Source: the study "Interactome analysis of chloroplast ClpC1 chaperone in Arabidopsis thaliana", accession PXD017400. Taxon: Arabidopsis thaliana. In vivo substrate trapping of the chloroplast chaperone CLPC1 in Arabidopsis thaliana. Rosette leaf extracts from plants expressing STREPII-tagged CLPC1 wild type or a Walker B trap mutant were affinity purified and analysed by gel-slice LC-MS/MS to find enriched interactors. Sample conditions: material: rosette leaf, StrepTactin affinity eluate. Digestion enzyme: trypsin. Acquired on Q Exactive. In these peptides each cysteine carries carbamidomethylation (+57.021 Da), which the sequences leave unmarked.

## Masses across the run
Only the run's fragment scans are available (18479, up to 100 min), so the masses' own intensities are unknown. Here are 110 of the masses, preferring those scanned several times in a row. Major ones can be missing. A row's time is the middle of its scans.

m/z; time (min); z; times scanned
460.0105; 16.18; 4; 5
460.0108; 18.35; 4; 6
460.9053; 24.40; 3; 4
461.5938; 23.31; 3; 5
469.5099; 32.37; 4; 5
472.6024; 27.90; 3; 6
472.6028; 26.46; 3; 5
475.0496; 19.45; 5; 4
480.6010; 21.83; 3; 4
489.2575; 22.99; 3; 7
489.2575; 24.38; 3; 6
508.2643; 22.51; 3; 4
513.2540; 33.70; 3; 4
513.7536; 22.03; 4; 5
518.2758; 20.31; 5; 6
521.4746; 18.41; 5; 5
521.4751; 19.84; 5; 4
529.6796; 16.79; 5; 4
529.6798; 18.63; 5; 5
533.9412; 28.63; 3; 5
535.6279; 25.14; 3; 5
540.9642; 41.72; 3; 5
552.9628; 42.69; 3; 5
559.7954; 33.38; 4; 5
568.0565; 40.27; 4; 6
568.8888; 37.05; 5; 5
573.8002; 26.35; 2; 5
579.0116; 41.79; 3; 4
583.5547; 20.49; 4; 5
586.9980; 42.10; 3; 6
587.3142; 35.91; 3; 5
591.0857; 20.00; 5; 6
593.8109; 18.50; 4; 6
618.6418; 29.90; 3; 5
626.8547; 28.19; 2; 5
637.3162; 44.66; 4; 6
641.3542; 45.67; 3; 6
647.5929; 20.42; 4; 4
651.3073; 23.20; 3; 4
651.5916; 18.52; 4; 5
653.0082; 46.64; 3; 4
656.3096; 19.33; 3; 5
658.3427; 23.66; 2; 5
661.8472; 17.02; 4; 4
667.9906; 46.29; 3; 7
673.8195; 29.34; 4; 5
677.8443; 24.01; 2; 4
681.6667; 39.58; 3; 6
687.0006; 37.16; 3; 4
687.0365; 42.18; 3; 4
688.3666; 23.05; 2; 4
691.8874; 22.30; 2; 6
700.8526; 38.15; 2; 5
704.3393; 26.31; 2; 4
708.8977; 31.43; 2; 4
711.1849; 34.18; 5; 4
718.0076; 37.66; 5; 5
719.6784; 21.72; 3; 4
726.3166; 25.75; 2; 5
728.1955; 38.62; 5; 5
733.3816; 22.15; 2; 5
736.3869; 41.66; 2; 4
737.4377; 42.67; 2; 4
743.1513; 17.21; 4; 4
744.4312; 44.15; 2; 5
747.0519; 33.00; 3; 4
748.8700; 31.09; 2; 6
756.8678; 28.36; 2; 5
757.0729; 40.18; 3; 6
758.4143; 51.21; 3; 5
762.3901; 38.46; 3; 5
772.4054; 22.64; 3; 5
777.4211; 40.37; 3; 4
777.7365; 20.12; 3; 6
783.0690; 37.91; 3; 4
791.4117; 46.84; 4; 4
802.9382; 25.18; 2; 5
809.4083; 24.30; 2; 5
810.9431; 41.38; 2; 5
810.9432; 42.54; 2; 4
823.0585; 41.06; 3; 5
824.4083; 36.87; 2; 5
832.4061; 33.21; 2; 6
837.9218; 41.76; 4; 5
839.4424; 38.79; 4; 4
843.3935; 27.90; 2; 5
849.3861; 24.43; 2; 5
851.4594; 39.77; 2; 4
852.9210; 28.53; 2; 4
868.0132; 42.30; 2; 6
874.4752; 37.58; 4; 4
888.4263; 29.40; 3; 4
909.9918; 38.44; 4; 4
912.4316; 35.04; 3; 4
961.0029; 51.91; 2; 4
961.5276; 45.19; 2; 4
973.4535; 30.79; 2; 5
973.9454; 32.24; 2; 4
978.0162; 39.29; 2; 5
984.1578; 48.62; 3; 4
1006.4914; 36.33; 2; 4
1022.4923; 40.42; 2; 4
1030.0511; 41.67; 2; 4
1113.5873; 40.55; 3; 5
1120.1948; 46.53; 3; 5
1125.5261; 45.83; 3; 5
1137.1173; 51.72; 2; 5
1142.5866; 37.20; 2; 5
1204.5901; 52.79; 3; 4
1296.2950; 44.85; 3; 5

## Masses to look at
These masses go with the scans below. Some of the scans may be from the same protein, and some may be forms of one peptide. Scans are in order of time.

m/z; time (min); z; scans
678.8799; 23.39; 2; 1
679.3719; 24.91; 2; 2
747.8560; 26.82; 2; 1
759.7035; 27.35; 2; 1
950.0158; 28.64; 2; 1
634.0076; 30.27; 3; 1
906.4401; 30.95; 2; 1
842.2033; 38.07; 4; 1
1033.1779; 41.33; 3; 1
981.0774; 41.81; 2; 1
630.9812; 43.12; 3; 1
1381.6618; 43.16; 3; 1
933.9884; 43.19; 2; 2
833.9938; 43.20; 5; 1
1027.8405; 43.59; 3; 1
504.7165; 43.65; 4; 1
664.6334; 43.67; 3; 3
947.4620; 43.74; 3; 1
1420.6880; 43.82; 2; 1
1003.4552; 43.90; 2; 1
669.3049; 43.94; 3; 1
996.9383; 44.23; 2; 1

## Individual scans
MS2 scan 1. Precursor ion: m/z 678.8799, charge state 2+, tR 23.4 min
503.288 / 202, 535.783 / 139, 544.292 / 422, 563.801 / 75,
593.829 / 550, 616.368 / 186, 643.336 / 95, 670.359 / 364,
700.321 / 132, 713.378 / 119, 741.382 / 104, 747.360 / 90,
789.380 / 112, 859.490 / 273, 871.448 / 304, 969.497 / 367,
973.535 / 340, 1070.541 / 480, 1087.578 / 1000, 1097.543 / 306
Candidate sequences:
1) GLVNNKDLDQLK (confident)
Protein: Serine hydroxymethyltransferase 4 (SHM4, O23254)
Peaks accounted for:
503.288  y4
535.783  y9-NH3++
544.292  y9++
593.829  y10++
616.368  y5
670.359  prec-NH3++
713.378  y6-H2O
741.382  b7
859.490  y7
969.497  b9
973.535  y8
1070.541  y9-NH3
1087.578  y9
1097.543  b10

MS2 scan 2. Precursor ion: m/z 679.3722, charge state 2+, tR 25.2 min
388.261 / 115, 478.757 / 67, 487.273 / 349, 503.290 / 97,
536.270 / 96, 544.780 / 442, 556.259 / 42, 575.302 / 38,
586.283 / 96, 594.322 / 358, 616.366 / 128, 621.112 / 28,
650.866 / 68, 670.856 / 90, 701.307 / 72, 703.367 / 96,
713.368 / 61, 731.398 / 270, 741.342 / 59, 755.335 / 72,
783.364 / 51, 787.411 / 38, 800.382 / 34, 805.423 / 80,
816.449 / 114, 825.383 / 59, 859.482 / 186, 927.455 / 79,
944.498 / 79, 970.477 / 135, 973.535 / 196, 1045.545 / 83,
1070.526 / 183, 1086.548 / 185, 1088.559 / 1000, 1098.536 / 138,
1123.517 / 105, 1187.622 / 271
Relative to scan 1, the neutral mass is about 0.98 Da heavier. The peaks in common include scan 1's y4, y5, y7 and y8. Shifted by that mass, divided by the ion's charge: that scan's b9 to 970.477, b10 to 1098.536, y9 to 1088.559, y9++ to 544.780, y10++ to 594.322.
Candidate sequences:
1) GLVN(deam)NKDLDQLK (confident)
Protein: Serine hydroxymethyltransferase 4 (SHM4, O23254)
Peaks accounted for:
388.261  y3
478.757  y8-NH3++
487.273  y8++
503.290  y4
536.270  y9-NH3++
544.780  y9++
594.322  y10++
616.366  y5
650.866  y11++
670.856  prec-NH3++
731.398  y6
859.482  y7
970.477  b9
973.535  y8
1088.559  y9
1098.536  b10
1187.622  y10

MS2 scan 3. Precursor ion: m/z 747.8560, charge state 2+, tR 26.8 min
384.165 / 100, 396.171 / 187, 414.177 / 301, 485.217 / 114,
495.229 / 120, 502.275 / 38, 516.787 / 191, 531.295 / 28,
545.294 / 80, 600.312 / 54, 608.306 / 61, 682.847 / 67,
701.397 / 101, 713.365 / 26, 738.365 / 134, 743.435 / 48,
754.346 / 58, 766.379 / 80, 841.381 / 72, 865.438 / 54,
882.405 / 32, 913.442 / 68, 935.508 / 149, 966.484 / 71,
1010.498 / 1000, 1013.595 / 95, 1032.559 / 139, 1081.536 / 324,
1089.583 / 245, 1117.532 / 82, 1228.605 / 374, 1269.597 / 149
Candidate sequences:
1) EHFAPFGTITSCK (confident)
Protein: Polyadenylate-binding protein 8 (PAB8, Q9FXA2)
Peaks accounted for:
396.171  b3-H2O
414.177  b3
485.217  b4
495.229  y4
608.306  y5
766.379  y7
913.442  y8
1010.498  y9
1081.536  y10
1228.605  y11

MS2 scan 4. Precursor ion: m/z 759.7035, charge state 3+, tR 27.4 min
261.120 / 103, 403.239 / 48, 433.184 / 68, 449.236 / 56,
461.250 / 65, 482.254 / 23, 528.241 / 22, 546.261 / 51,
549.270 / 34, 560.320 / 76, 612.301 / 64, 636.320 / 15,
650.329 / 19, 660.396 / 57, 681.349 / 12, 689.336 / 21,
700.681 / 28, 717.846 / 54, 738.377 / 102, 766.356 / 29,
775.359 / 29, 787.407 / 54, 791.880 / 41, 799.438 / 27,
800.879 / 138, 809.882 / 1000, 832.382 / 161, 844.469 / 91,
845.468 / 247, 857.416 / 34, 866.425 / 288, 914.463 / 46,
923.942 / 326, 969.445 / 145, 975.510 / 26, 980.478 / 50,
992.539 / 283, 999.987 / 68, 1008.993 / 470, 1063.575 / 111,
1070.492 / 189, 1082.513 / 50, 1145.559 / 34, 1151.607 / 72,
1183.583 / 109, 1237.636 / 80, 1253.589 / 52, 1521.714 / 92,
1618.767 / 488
Candidate sequences:
1) IM(ox)GLDLPSGGHLTHGYYTSGGK (confident)
Protein: Serine hydroxymethyltransferase 4 (SHM4, O23254)
Peaks accounted for:
449.236  y5
528.241  b5-H2O
546.261  b5
612.301  y6
689.336  y13++
717.846  y14++
738.377  b7-H2O
775.359  y7
800.879  y16-H2O++
809.882  y16++
832.382  y8
857.416  y17-H2O++
866.425  y17++
923.942  y18++
969.445  y9
980.478  y19++
999.987  b19-H2O++
1008.993  b19++
1070.492  y10
1082.513  y21++
1183.583  y11
1521.714  y15
1618.767  y16

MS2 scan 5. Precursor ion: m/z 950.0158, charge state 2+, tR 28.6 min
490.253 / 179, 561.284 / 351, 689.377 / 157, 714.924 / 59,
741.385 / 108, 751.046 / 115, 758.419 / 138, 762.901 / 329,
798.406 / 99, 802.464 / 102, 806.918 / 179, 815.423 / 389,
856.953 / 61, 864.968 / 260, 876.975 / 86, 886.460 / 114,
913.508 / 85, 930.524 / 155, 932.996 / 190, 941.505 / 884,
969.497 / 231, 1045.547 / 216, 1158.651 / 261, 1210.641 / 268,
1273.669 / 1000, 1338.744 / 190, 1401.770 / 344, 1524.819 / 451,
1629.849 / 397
Against scan 1, this peptide measures about 542.27 Da heavier. Recurring here: scan 1's b7 and b9. Moved by the same mass, divided by the ion's charge: scan 1's y4 to 1045.547 (y9 here), y5 to 1158.651 (y10 here), y7 to 1401.770 (y12 here), y9 to 1629.849 (y14 here), y9++ to 815.423 (y14++ here).
Candidate sequences:
1) GLVNNKDLDQLKADVEK (confident)
Protein: Serine hydroxymethyltransferase 4 (SHM4, O23254)
Peaks accounted for:
490.253  y4
561.284  y5
689.377  y6
741.385  b7
758.419  y13++
762.901  b14++
802.464  y7
806.918  y14-NH3++
815.423  y14++
864.968  y15++
876.975  b16++
913.508  y8-NH3
930.524  y8
941.505  prec-NH3++
969.497  b9
1045.547  y9
1158.651  y10
1210.641  b11
1273.669  y11
1338.744  b12
1401.770  y12
1524.819  b14
1629.849  y14

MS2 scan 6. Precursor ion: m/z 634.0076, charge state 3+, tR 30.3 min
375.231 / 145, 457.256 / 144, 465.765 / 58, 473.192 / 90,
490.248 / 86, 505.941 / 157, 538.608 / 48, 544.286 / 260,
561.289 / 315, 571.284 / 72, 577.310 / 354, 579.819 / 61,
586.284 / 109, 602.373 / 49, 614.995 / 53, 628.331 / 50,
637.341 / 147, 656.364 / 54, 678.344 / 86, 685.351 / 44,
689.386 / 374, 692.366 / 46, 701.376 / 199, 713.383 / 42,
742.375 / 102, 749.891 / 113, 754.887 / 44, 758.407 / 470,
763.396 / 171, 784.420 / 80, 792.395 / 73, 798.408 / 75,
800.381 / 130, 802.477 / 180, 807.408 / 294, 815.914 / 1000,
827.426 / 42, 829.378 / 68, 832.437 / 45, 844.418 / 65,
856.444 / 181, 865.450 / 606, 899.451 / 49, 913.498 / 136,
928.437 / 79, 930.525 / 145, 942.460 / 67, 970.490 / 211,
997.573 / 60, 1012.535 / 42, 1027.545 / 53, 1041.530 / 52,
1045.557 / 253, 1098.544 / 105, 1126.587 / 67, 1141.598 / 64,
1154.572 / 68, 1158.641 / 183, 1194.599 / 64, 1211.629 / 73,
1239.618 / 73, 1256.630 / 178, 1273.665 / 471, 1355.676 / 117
Relative to scan 5, the neutral mass is about 0.98 Da heavier. Recurring here: that scan's y5, y6, y7, y8, y9, y10, y11 and y13++. Moved by the same mass, divided by the ion's charge: scan 5's b7 to 742.375, b9 to 970.490, b11 to 1211.629, b14++ to 763.396, y14++ to 815.914.
Candidate sequences:
1) GLVN(deam)NKDLDQLKADVEK (fairly confident)
2) GLVNN(deam)KDLDQLKADVEK (doubtful)
Positional isomers that this scan does not fully resolve.
Protein: Serine hydroxymethyltransferase 4 (SHM4, O23254)
Peaks accounted for (top candidate):
375.231  y3
457.256  y8-NH3++
465.765  y8++
490.248  y4
544.286  y14+++
561.289  y5
579.819  y10++
614.995  y16+++
628.331  prec-NH3+++
637.341  y11++
689.386  y6
692.366  y12-H2O++
701.376  y12++
742.375  b7
749.891  y13-NH3++
754.887  b14-NH3++
758.407  y13++
763.396  b14++
802.477  y7
807.408  y14-NH3++
815.914  y14++
856.444  y15-H2O++
865.450  y15++
913.498  y8-NH3
930.525  y8
970.490  b9
1027.545  y9-H2O
1045.557  y9
1098.544  b10
1141.598  y10-NH3
1158.641  y10
1194.599  b11-NH3
1211.629  b11
1256.630  y11-NH3
1273.665  y11

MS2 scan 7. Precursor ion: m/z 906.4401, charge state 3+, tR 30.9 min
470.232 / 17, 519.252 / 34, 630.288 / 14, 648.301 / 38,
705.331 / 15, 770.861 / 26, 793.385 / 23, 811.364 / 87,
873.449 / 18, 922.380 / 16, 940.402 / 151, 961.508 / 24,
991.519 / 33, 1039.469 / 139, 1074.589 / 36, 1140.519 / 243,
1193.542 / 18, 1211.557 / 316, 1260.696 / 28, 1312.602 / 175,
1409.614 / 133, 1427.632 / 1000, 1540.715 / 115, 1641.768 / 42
Candidate sequences:
1) VTKESVGDHEMVDLSEWRM(ox)TPVR (tentative)
Protein: DUF1204 domain-containing protein (At1g20400, F4HSS6), if the peptide is right
Peaks accounted for:
770.861  b14++
1312.602  b12
1409.614  b13-H2O
1427.632  b13
1540.715  b14

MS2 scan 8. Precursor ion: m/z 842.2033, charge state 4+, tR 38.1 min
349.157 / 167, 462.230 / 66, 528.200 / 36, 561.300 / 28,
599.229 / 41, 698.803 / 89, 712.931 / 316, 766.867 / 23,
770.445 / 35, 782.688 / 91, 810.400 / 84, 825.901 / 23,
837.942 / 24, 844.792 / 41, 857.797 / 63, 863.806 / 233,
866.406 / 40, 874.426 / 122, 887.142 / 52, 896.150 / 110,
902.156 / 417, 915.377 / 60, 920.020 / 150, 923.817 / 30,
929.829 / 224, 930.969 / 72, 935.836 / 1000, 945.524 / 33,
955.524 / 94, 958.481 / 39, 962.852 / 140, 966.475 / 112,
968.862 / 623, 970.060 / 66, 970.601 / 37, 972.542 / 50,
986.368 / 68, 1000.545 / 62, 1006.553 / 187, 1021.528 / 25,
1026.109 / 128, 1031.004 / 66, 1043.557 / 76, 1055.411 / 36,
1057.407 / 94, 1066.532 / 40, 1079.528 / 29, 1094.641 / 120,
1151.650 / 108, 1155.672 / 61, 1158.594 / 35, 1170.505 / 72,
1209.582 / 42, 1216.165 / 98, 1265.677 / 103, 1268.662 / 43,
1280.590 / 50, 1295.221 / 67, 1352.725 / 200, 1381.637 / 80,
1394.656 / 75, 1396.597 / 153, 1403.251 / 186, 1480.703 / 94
Candidate sequences:
1) GYQIVTN(deam)GTENHLVLWDLRPLGLTGNKVEK (fairly confident)
Protein: Serine hydroxymethyltransferase 4 (SHM4, O23254)
Peaks accounted for:
349.157  b3
462.230  b4
561.300  b5
712.931  y13++
770.445  y14++
837.942  prec-NH3++++
844.792  y22+++
863.806  y23+++
902.156  y24+++
920.020  y16++
935.836  y25+++
945.524  y9
968.862  y26+++
1006.553  y27+++
1026.109  y18++
1094.641  y19++
1151.650  y20++
1155.672  y11
1216.165  y21++
1295.221  y23++
1352.725  y24++
1403.251  y25++

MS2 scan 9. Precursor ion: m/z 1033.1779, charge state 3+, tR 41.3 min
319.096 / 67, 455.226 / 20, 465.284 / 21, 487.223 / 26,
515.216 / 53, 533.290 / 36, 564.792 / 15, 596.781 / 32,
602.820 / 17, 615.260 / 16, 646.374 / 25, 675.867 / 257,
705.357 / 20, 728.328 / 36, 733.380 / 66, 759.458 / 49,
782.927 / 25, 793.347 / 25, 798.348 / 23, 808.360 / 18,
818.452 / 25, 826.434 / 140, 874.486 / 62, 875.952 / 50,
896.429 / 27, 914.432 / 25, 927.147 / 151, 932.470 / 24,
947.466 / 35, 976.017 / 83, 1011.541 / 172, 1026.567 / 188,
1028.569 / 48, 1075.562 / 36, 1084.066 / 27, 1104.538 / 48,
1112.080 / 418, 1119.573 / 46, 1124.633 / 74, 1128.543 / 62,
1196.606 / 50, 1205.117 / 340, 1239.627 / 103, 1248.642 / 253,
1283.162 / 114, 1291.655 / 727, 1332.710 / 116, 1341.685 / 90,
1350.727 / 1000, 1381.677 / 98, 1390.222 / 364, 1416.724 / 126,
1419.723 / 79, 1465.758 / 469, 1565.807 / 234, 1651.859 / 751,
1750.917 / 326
Candidate sequences:
1) (ac)-M(ox)EPVSSWGNTSLVSVDPEIHDLIEKEK (confident)
Protein: Serine hydroxymethyltransferase 4 (SHM4, O23254)
Peaks accounted for:
319.096  b2
487.223  a4
515.216  b4
533.290  y4
646.374  y5
675.867  y11++
705.357  int(PEIHDL)
733.380  y12++
759.458  y6
782.927  y13++
826.434  y14++
874.486  y7
875.952  y15++
927.147  y25+++
976.017  y17++
1011.541  y8
1112.080  y20++
1124.633  y9
1196.606  y21-NH3++
1205.117  y21++
1239.627  y22-H2O++
1248.642  y22++
1283.162  y23-H2O++
1332.710  y11-H2O
1341.685  y24++
1350.727  y11
1381.677  y25-NH3++
1390.222  y25++
1465.758  y12
1651.859  y14
1750.917  y15

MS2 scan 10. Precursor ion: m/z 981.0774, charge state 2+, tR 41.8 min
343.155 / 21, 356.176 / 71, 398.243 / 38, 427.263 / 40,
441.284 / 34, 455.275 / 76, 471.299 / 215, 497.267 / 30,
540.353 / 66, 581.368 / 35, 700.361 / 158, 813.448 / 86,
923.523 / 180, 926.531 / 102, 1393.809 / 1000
Candidate sequences:
1) VLGGGLAPGSLILIGGDPGIGK (tentative)
Protein: DNA repair protein RadA-like protein (ATRADA, F4K8X8), if the peptide is right
Peaks accounted for:
581.368  int(PGSLIL)
700.361  y8
813.448  y9
926.531  y10
1393.809  y15

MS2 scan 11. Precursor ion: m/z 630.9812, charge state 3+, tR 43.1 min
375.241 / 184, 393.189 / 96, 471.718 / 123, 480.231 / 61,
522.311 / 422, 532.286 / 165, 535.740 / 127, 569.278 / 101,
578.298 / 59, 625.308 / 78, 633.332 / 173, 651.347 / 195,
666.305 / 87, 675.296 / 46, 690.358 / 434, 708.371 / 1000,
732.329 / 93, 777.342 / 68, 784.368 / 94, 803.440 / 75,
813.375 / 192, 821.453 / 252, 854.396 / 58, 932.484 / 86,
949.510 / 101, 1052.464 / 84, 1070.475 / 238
Candidate sequences:
1) GLVEKDFEQIGEFLSR, carrying an aluminium ion in place of three protons (+23.958 Da) at an undetermined site (fairly confident)
Protein: Serine hydroxymethyltransferase 4 (SHM4, O23254)
Peaks accounted for:
375.241  y3
471.718  b8++
522.311  y4
535.740  b9++
625.308  prec-NH3+++
633.332  y5-H2O
651.347  y5
666.305  b6
690.358  y6-H2O
708.371  y6
803.440  y7-H2O
813.375  b7
821.453  y7
932.484  y8-NH3
949.510  y8
1052.464  b9-H2O
1070.475  b9

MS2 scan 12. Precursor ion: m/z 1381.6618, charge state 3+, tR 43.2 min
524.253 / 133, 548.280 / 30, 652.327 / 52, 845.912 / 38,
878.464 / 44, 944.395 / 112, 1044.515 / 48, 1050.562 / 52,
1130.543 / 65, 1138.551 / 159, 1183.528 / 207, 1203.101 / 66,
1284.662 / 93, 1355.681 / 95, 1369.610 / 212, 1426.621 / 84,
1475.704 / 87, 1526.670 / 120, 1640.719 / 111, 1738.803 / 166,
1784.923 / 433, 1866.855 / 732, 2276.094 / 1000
Candidate sequences:
1) ALEAFHCDPAAWGVNVQPYSGSPANFAAYTALLQPHDR selected as M+1 (fairly confident)
Protein: Serine hydroxymethyltransferase 4 (SHM4, O23254)
Peaks accounted for:
524.253  y4
652.327  y5
944.395  b8
1050.562  y9
1138.551  y21++
1183.528  b11
1284.662  y11
1355.681  y12
1369.610  b12
1426.621  b13
1738.803  b16
1784.923  y16
1866.855  b17
2276.094  y21

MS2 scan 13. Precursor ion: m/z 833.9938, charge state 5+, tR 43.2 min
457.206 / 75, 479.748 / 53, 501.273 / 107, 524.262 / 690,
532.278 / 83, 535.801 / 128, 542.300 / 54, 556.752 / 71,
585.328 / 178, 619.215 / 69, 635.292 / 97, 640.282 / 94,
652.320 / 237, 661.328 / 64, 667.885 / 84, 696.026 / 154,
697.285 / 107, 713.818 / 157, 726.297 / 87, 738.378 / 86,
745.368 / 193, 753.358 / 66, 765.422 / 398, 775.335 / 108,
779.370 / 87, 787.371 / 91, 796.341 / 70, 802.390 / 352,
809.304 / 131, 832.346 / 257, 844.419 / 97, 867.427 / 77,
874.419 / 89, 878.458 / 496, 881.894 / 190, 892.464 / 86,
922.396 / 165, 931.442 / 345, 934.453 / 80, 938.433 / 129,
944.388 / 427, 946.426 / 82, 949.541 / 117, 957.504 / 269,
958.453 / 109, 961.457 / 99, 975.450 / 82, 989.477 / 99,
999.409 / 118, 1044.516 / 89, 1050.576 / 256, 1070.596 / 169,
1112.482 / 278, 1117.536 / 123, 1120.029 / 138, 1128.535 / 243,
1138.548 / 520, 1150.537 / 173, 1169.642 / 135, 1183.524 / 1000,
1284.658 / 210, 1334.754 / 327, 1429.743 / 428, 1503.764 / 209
Candidate sequences: no confident match

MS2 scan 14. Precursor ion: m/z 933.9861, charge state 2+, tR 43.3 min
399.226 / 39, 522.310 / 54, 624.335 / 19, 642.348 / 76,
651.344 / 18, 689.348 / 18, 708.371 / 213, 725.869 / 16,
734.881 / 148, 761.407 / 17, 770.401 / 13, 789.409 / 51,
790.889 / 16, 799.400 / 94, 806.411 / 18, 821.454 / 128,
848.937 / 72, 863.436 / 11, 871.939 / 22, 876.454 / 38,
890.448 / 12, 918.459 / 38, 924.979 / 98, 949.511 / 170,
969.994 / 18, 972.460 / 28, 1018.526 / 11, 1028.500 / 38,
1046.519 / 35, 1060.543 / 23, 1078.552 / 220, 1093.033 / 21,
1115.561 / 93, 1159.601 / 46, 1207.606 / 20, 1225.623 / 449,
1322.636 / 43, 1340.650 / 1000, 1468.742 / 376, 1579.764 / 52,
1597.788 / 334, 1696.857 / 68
Relative to scan 11, this peptide measures about 23.96 Da lighter. The peaks in common include that scan's y4, y5, y6, y7 and y8. Moved by the same mass: scan 11's b6 to 642.348, b7 to 789.409, b9 to 1046.519.
Candidate sequences:
1) GLVEKDFEQIGEFLSR (confident)
Protein: Serine hydroxymethyltransferase 4 (SHM4, O23254)
Peaks accounted for:
399.226  b4
522.310  y4
624.335  b6-H2O
642.348  b6
651.344  y5
708.371  y6
725.869  y12-H2O++
734.881  y12++
789.409  b7
790.889  y13-NH3++
799.400  y13++
821.454  y7
848.937  y14++
918.459  b8
924.979  prec-H2O++
949.511  y8
1018.526  a9
1028.500  b9-H2O
1046.519  b9
1060.543  y9-H2O
1078.552  y9
1159.601  b10
1207.606  y10-H2O
1225.623  y10
1322.636  y11-H2O
1340.650  y11
1468.742  y12
1579.764  y13-H2O
1597.788  y13
1696.857  y14

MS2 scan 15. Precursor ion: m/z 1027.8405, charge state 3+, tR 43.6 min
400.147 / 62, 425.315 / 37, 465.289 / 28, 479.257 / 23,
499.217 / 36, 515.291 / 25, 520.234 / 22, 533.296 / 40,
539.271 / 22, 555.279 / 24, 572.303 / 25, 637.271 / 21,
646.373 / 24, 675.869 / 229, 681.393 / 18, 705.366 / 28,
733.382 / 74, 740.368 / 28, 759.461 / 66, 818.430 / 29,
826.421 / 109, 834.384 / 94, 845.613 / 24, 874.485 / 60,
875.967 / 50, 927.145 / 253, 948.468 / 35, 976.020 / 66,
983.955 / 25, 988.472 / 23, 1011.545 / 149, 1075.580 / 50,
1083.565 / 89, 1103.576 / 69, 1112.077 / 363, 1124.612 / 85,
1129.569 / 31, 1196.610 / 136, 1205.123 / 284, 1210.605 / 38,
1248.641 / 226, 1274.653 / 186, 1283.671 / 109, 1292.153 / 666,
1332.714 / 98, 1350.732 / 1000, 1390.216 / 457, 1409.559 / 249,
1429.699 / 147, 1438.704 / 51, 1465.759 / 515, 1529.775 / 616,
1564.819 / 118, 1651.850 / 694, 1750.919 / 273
Relative to scan 9, the neutral mass is about 16.01 Da lighter. The peaks in common include scan 9's y15, y15++, y17++, y20++, y21++, y22++, y25++ and y25+++.
Candidate sequences:
1) (ac)-MEPVSSWGNTSLVSVDPEIHDLIEKEK (confident)
Protein: Serine hydroxymethyltransferase 4 (SHM4, O23254)
Peaks accounted for:
400.147  b3
479.257  int(IHDL)
499.217  b4
515.291  y4-H2O
533.296  y4
646.373  y5
675.869  y11++
733.382  y12++
759.461  y6
826.421  y14++
874.485  y7
875.967  y15++
927.145  y25+++
976.020  y17++
1011.545  y8
1083.565  y19++
1103.576  y20-NH3++
1112.077  y20++
1124.612  y9
1196.610  y21-NH3++
1205.123  y21++
1248.641  y22++
1292.153  y23++
1332.714  y11-H2O
1350.732  y11
1390.216  y25++
1465.759  y12
1564.819  y13
1651.850  y14
1750.919  y15

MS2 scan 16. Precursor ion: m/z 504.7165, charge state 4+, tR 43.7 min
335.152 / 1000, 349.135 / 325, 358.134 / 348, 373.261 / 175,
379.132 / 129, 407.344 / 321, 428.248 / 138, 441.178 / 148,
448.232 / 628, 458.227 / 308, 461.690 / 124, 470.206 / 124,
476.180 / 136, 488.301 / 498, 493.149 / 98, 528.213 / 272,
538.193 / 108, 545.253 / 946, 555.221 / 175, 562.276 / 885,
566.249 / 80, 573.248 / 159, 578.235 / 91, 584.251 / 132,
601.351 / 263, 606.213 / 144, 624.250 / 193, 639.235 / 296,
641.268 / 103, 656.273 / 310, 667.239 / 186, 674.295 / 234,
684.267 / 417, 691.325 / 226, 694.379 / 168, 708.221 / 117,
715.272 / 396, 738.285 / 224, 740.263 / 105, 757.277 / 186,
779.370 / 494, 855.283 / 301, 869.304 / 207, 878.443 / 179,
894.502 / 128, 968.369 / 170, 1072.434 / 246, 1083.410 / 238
Candidate sequences:
1) YYGGNEFIDEIENLCR with an aluminium ion in place of three protons (+23.958 Da) (unlocalised) (fairly confident)
Protein: Serine hydroxymethyltransferase 4 (SHM4, O23254)
Peaks accounted for:
335.152  y2
441.178  b4
448.232  y3
458.227  y7-H2O++
538.193  b5-NH3
545.253  y4-NH3
555.221  b5
562.276  y4
674.295  y5-NH3
691.325  y5
708.221  b6
855.283  b7
968.369  b8
1083.410  b9

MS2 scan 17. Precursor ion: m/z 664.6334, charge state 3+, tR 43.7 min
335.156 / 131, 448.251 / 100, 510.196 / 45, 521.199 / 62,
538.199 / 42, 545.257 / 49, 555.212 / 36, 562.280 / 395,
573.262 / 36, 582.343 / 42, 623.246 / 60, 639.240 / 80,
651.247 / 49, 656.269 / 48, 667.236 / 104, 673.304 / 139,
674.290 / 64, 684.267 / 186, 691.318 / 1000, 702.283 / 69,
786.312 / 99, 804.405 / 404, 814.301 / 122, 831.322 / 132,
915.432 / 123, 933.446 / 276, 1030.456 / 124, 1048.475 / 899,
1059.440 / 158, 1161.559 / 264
Against scan 16, the neutral mass is about 23.96 Da lighter. The peaks in common include that scan's b5, y2, y4 and y5. Shifted by that mass: scan 16's b6 to 684.267, b7 to 831.322, b9 to 1059.440.
Candidate sequences:
1) YYGGNEFIDEIENLCR (confident)
Protein: Serine hydroxymethyltransferase 4 (SHM4, O23254)
Peaks accounted for:
335.156  y2
538.199  b5-NH3
545.257  y4-NH3
555.212  b5
562.280  y4
656.269  a6
667.236  b6-NH3
673.304  y5-H2O
674.290  y5-NH3
684.267  b6
691.318  y5
804.405  y6
814.301  b7-NH3
831.322  b7
915.432  y7-H2O
933.446  y7
1030.456  y8-H2O
1048.475  y8
1059.440  b9
1161.559  y9

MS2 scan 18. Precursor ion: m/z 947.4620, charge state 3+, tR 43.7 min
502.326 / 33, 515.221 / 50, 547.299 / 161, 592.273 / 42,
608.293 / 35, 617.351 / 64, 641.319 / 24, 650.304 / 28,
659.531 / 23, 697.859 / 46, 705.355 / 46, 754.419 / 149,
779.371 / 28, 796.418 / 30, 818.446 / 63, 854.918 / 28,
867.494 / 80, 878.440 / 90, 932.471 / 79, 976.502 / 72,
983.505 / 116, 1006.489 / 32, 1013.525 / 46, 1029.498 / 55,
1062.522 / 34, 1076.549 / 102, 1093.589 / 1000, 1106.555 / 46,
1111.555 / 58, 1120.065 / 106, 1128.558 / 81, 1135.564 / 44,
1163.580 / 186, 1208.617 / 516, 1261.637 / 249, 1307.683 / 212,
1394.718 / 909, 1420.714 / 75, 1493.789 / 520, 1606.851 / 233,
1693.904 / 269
Compared with scan 9, the neutral mass is about 257.15 Da lighter. Shared peaks include that scan's b4. Shifted by that mass, divided by the ion's charge: that scan's y7 to 617.351 (y5 here), y9 to 867.494 (y7 here), y11 to 1093.589 (y9 here), y11++ to 547.299 (y9++ here), y12 to 1208.617 (y10 here).
Candidate sequences:
1) (ac)-M(ox)EPVSSWGNTSLVSVDPEIHDLIEK (confident)
Protein: Serine hydroxymethyltransferase 4 (SHM4, O23254)
Peaks accounted for:
502.326  y4
515.221  b4
547.299  y9++
592.273  int(PEIHD)
617.351  y5
697.859  y12++
705.355  int(PEIHDL)
867.494  y7
983.505  y18++
1076.549  y19++
1093.589  y9
1111.555  y20-NH3++
1120.065  y20++
1163.580  y21++
1208.617  y10
1261.637  y23++
1307.683  y11
1394.718  y12
1493.789  y13
1693.904  y15

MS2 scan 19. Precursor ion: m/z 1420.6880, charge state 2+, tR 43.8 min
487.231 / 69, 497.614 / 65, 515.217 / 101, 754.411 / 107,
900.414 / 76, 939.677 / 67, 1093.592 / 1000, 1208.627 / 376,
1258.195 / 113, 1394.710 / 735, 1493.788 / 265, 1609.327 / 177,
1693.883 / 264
The same neutral mass as scan 18, at another charge and at about the same time. The peaks in common include scan 18's b4, y9, y10, y12, y13 and y15.
Candidate sequences:
1) (ac)-M(ox)EPVSSWGNTSLVSVDPEIHDLIEK (fairly confident)
Protein: Serine hydroxymethyltransferase 4 (SHM4, O23254)
Peaks accounted for:
515.217  b4
754.411  y6
1093.592  y9
1208.627  y10
1394.710  y12
1493.788  y13
1693.883  y15

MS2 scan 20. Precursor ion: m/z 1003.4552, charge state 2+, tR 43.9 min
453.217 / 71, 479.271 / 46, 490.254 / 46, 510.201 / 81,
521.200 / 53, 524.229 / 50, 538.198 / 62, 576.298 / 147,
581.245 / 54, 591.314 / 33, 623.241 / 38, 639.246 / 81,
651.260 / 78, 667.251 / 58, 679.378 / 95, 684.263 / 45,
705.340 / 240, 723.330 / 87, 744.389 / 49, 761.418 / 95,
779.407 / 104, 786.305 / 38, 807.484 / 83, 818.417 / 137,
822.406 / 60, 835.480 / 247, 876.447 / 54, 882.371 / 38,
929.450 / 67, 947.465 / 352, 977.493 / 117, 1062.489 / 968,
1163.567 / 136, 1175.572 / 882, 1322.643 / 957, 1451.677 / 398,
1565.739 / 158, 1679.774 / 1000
Compared with scan 17, the neutral mass is about 14.02 Da heavier. Recurring here: that scan's b6. Moved by the same mass: scan 17's y4 to 576.298, y5 to 705.340, y6 to 818.417, y7 to 947.465, y8 to 1062.489.
Candidate sequences:
1) YYGGNEFIDEIENLCR(me) (leaning)
2) YYGGNEFIDEIE(me)NLCR (doubtful)
Positional isomers that this scan does not fully resolve.
Protein: Serine hydroxymethyltransferase 4 (SHM4, O23254)
Peaks accounted for (top candidate):
538.198  b5-NH3
576.298  y4
684.263  b6
705.340  y5
818.417  y6
929.450  y7-H2O
947.465  y7
1062.489  y8
1175.572  y9
1322.643  y10
1451.677  y11
1565.739  y12
1679.774  y14

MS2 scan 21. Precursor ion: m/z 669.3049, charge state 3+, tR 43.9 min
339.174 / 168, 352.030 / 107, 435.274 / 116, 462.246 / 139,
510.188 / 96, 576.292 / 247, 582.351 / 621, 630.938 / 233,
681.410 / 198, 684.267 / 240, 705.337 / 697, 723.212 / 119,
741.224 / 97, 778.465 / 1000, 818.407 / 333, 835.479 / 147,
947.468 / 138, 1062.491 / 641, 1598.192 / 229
Candidate sequences:
1) YYGGNEFIDEIENLCR(me) (tentative)
Protein: Serine hydroxymethyltransferase 4 (SHM4, O23254), if the peptide is right
Peaks accounted for:
462.246  y3
576.292  y4
684.267  b6
705.337  y5
818.407  y6
947.468  y7
1062.491  y8

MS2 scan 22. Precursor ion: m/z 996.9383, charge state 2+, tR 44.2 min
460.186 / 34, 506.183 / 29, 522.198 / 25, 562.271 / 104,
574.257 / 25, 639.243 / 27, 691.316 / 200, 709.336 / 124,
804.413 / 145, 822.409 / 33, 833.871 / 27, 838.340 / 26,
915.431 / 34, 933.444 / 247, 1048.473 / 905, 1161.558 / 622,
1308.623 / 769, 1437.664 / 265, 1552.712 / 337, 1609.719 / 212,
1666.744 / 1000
Relative to scan 17, this peptide measures about 0.98 Da heavier. The peaks in common include that scan's y4, y5, y6, y7, y8 and y9.
Candidate sequences:
1) YYGGN(deam)EFIDEIENLCR (confident)
Protein: Serine hydroxymethyltransferase 4 (SHM4, O23254)
Peaks accounted for:
562.271  y4
691.316  y5
804.413  y6
833.871  y14++
915.431  y7-H2O
933.444  y7
1048.473  y8
1161.558  y9
1308.623  y10
1437.664  y11
1552.712  y12
1609.719  y13
1666.744  y14

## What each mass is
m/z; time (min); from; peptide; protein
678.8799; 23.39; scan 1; GLVNNKDLDQLK; SHM4
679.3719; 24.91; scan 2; GLVN(deam)NKDLDQLK; SHM4
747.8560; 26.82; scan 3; EHFAPFGTITSCK; PAB8
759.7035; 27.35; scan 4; IM(ox)GLDLPSGGHLTHGYYTSGGK; SHM4
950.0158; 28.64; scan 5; GLVNNKDLDQLKADVEK; SHM4
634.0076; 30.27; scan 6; GLVN(deam)NKDLDQLKADVEK (site uncertain); SHM4
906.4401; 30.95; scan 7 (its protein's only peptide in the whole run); VTKESVGDHEMVDLSEWRM(ox)TPVR (uncertain); DUF1204 domain-containing protein (F4HSS6), if the peptide is right (rests on one peptide)
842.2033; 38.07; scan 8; GYQIVTN(deam)GTENHLVLWDLRPLGLTGNKVEK; SHM4
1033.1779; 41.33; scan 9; (ac)-M(ox)EPVSSWGNTSLVSVDPEIHDLIEKEK; SHM4
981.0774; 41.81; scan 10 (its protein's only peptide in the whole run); VLGGGLAPGSLILIGGDPGIGK (uncertain); ATRADA, if the peptide is right (rests on one peptide)
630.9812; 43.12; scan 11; GLVEKDFEQIGEFLSR, carrying an aluminium ion in place of three protons (+23.958 Da) at an undetermined site; SHM4
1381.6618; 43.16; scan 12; ALEAFHCDPAAWGVNVQPYSGSPANFAAYTALLQPHDR selected as M+1; SHM4
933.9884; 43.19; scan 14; GLVEKDFEQIGEFLSR; SHM4
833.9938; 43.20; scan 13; unknown; -
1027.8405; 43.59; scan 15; (ac)-MEPVSSWGNTSLVSVDPEIHDLIEKEK; SHM4
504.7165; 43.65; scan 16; YYGGNEFIDEIENLCR with an aluminium ion in place of three protons (+23.958 Da); the site is not settled; SHM4
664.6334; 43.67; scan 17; YYGGNEFIDEIENLCR; SHM4
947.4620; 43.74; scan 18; (ac)-M(ox)EPVSSWGNTSLVSVDPEIHDLIEK; SHM4
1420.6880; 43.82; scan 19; (ac)-M(ox)EPVSSWGNTSLVSVDPEIHDLIEK; SHM4
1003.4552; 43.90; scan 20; YYGGNEFIDEIENLCR(me) (site uncertain); SHM4
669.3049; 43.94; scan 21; YYGGNEFIDEIENLCR(me) (only a guess); SHM4, if the peptide is right
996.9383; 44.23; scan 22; YYGGN(deam)EFIDEIENLCR; SHM4

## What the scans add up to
- Scans 1, 2, 4, 5, 6, 8, 9, 11, 12, 14, 15, 16, 17, 18, 19, 20 and 22: 9 peptides of Serine hydroxymethyltransferase 4 (SHM4, O23254). These scans cover residues 1-27, 68-83, 86-145, 333-362, 399-414 and 436-452 of its 471 residues. Scan 21 may belong here too.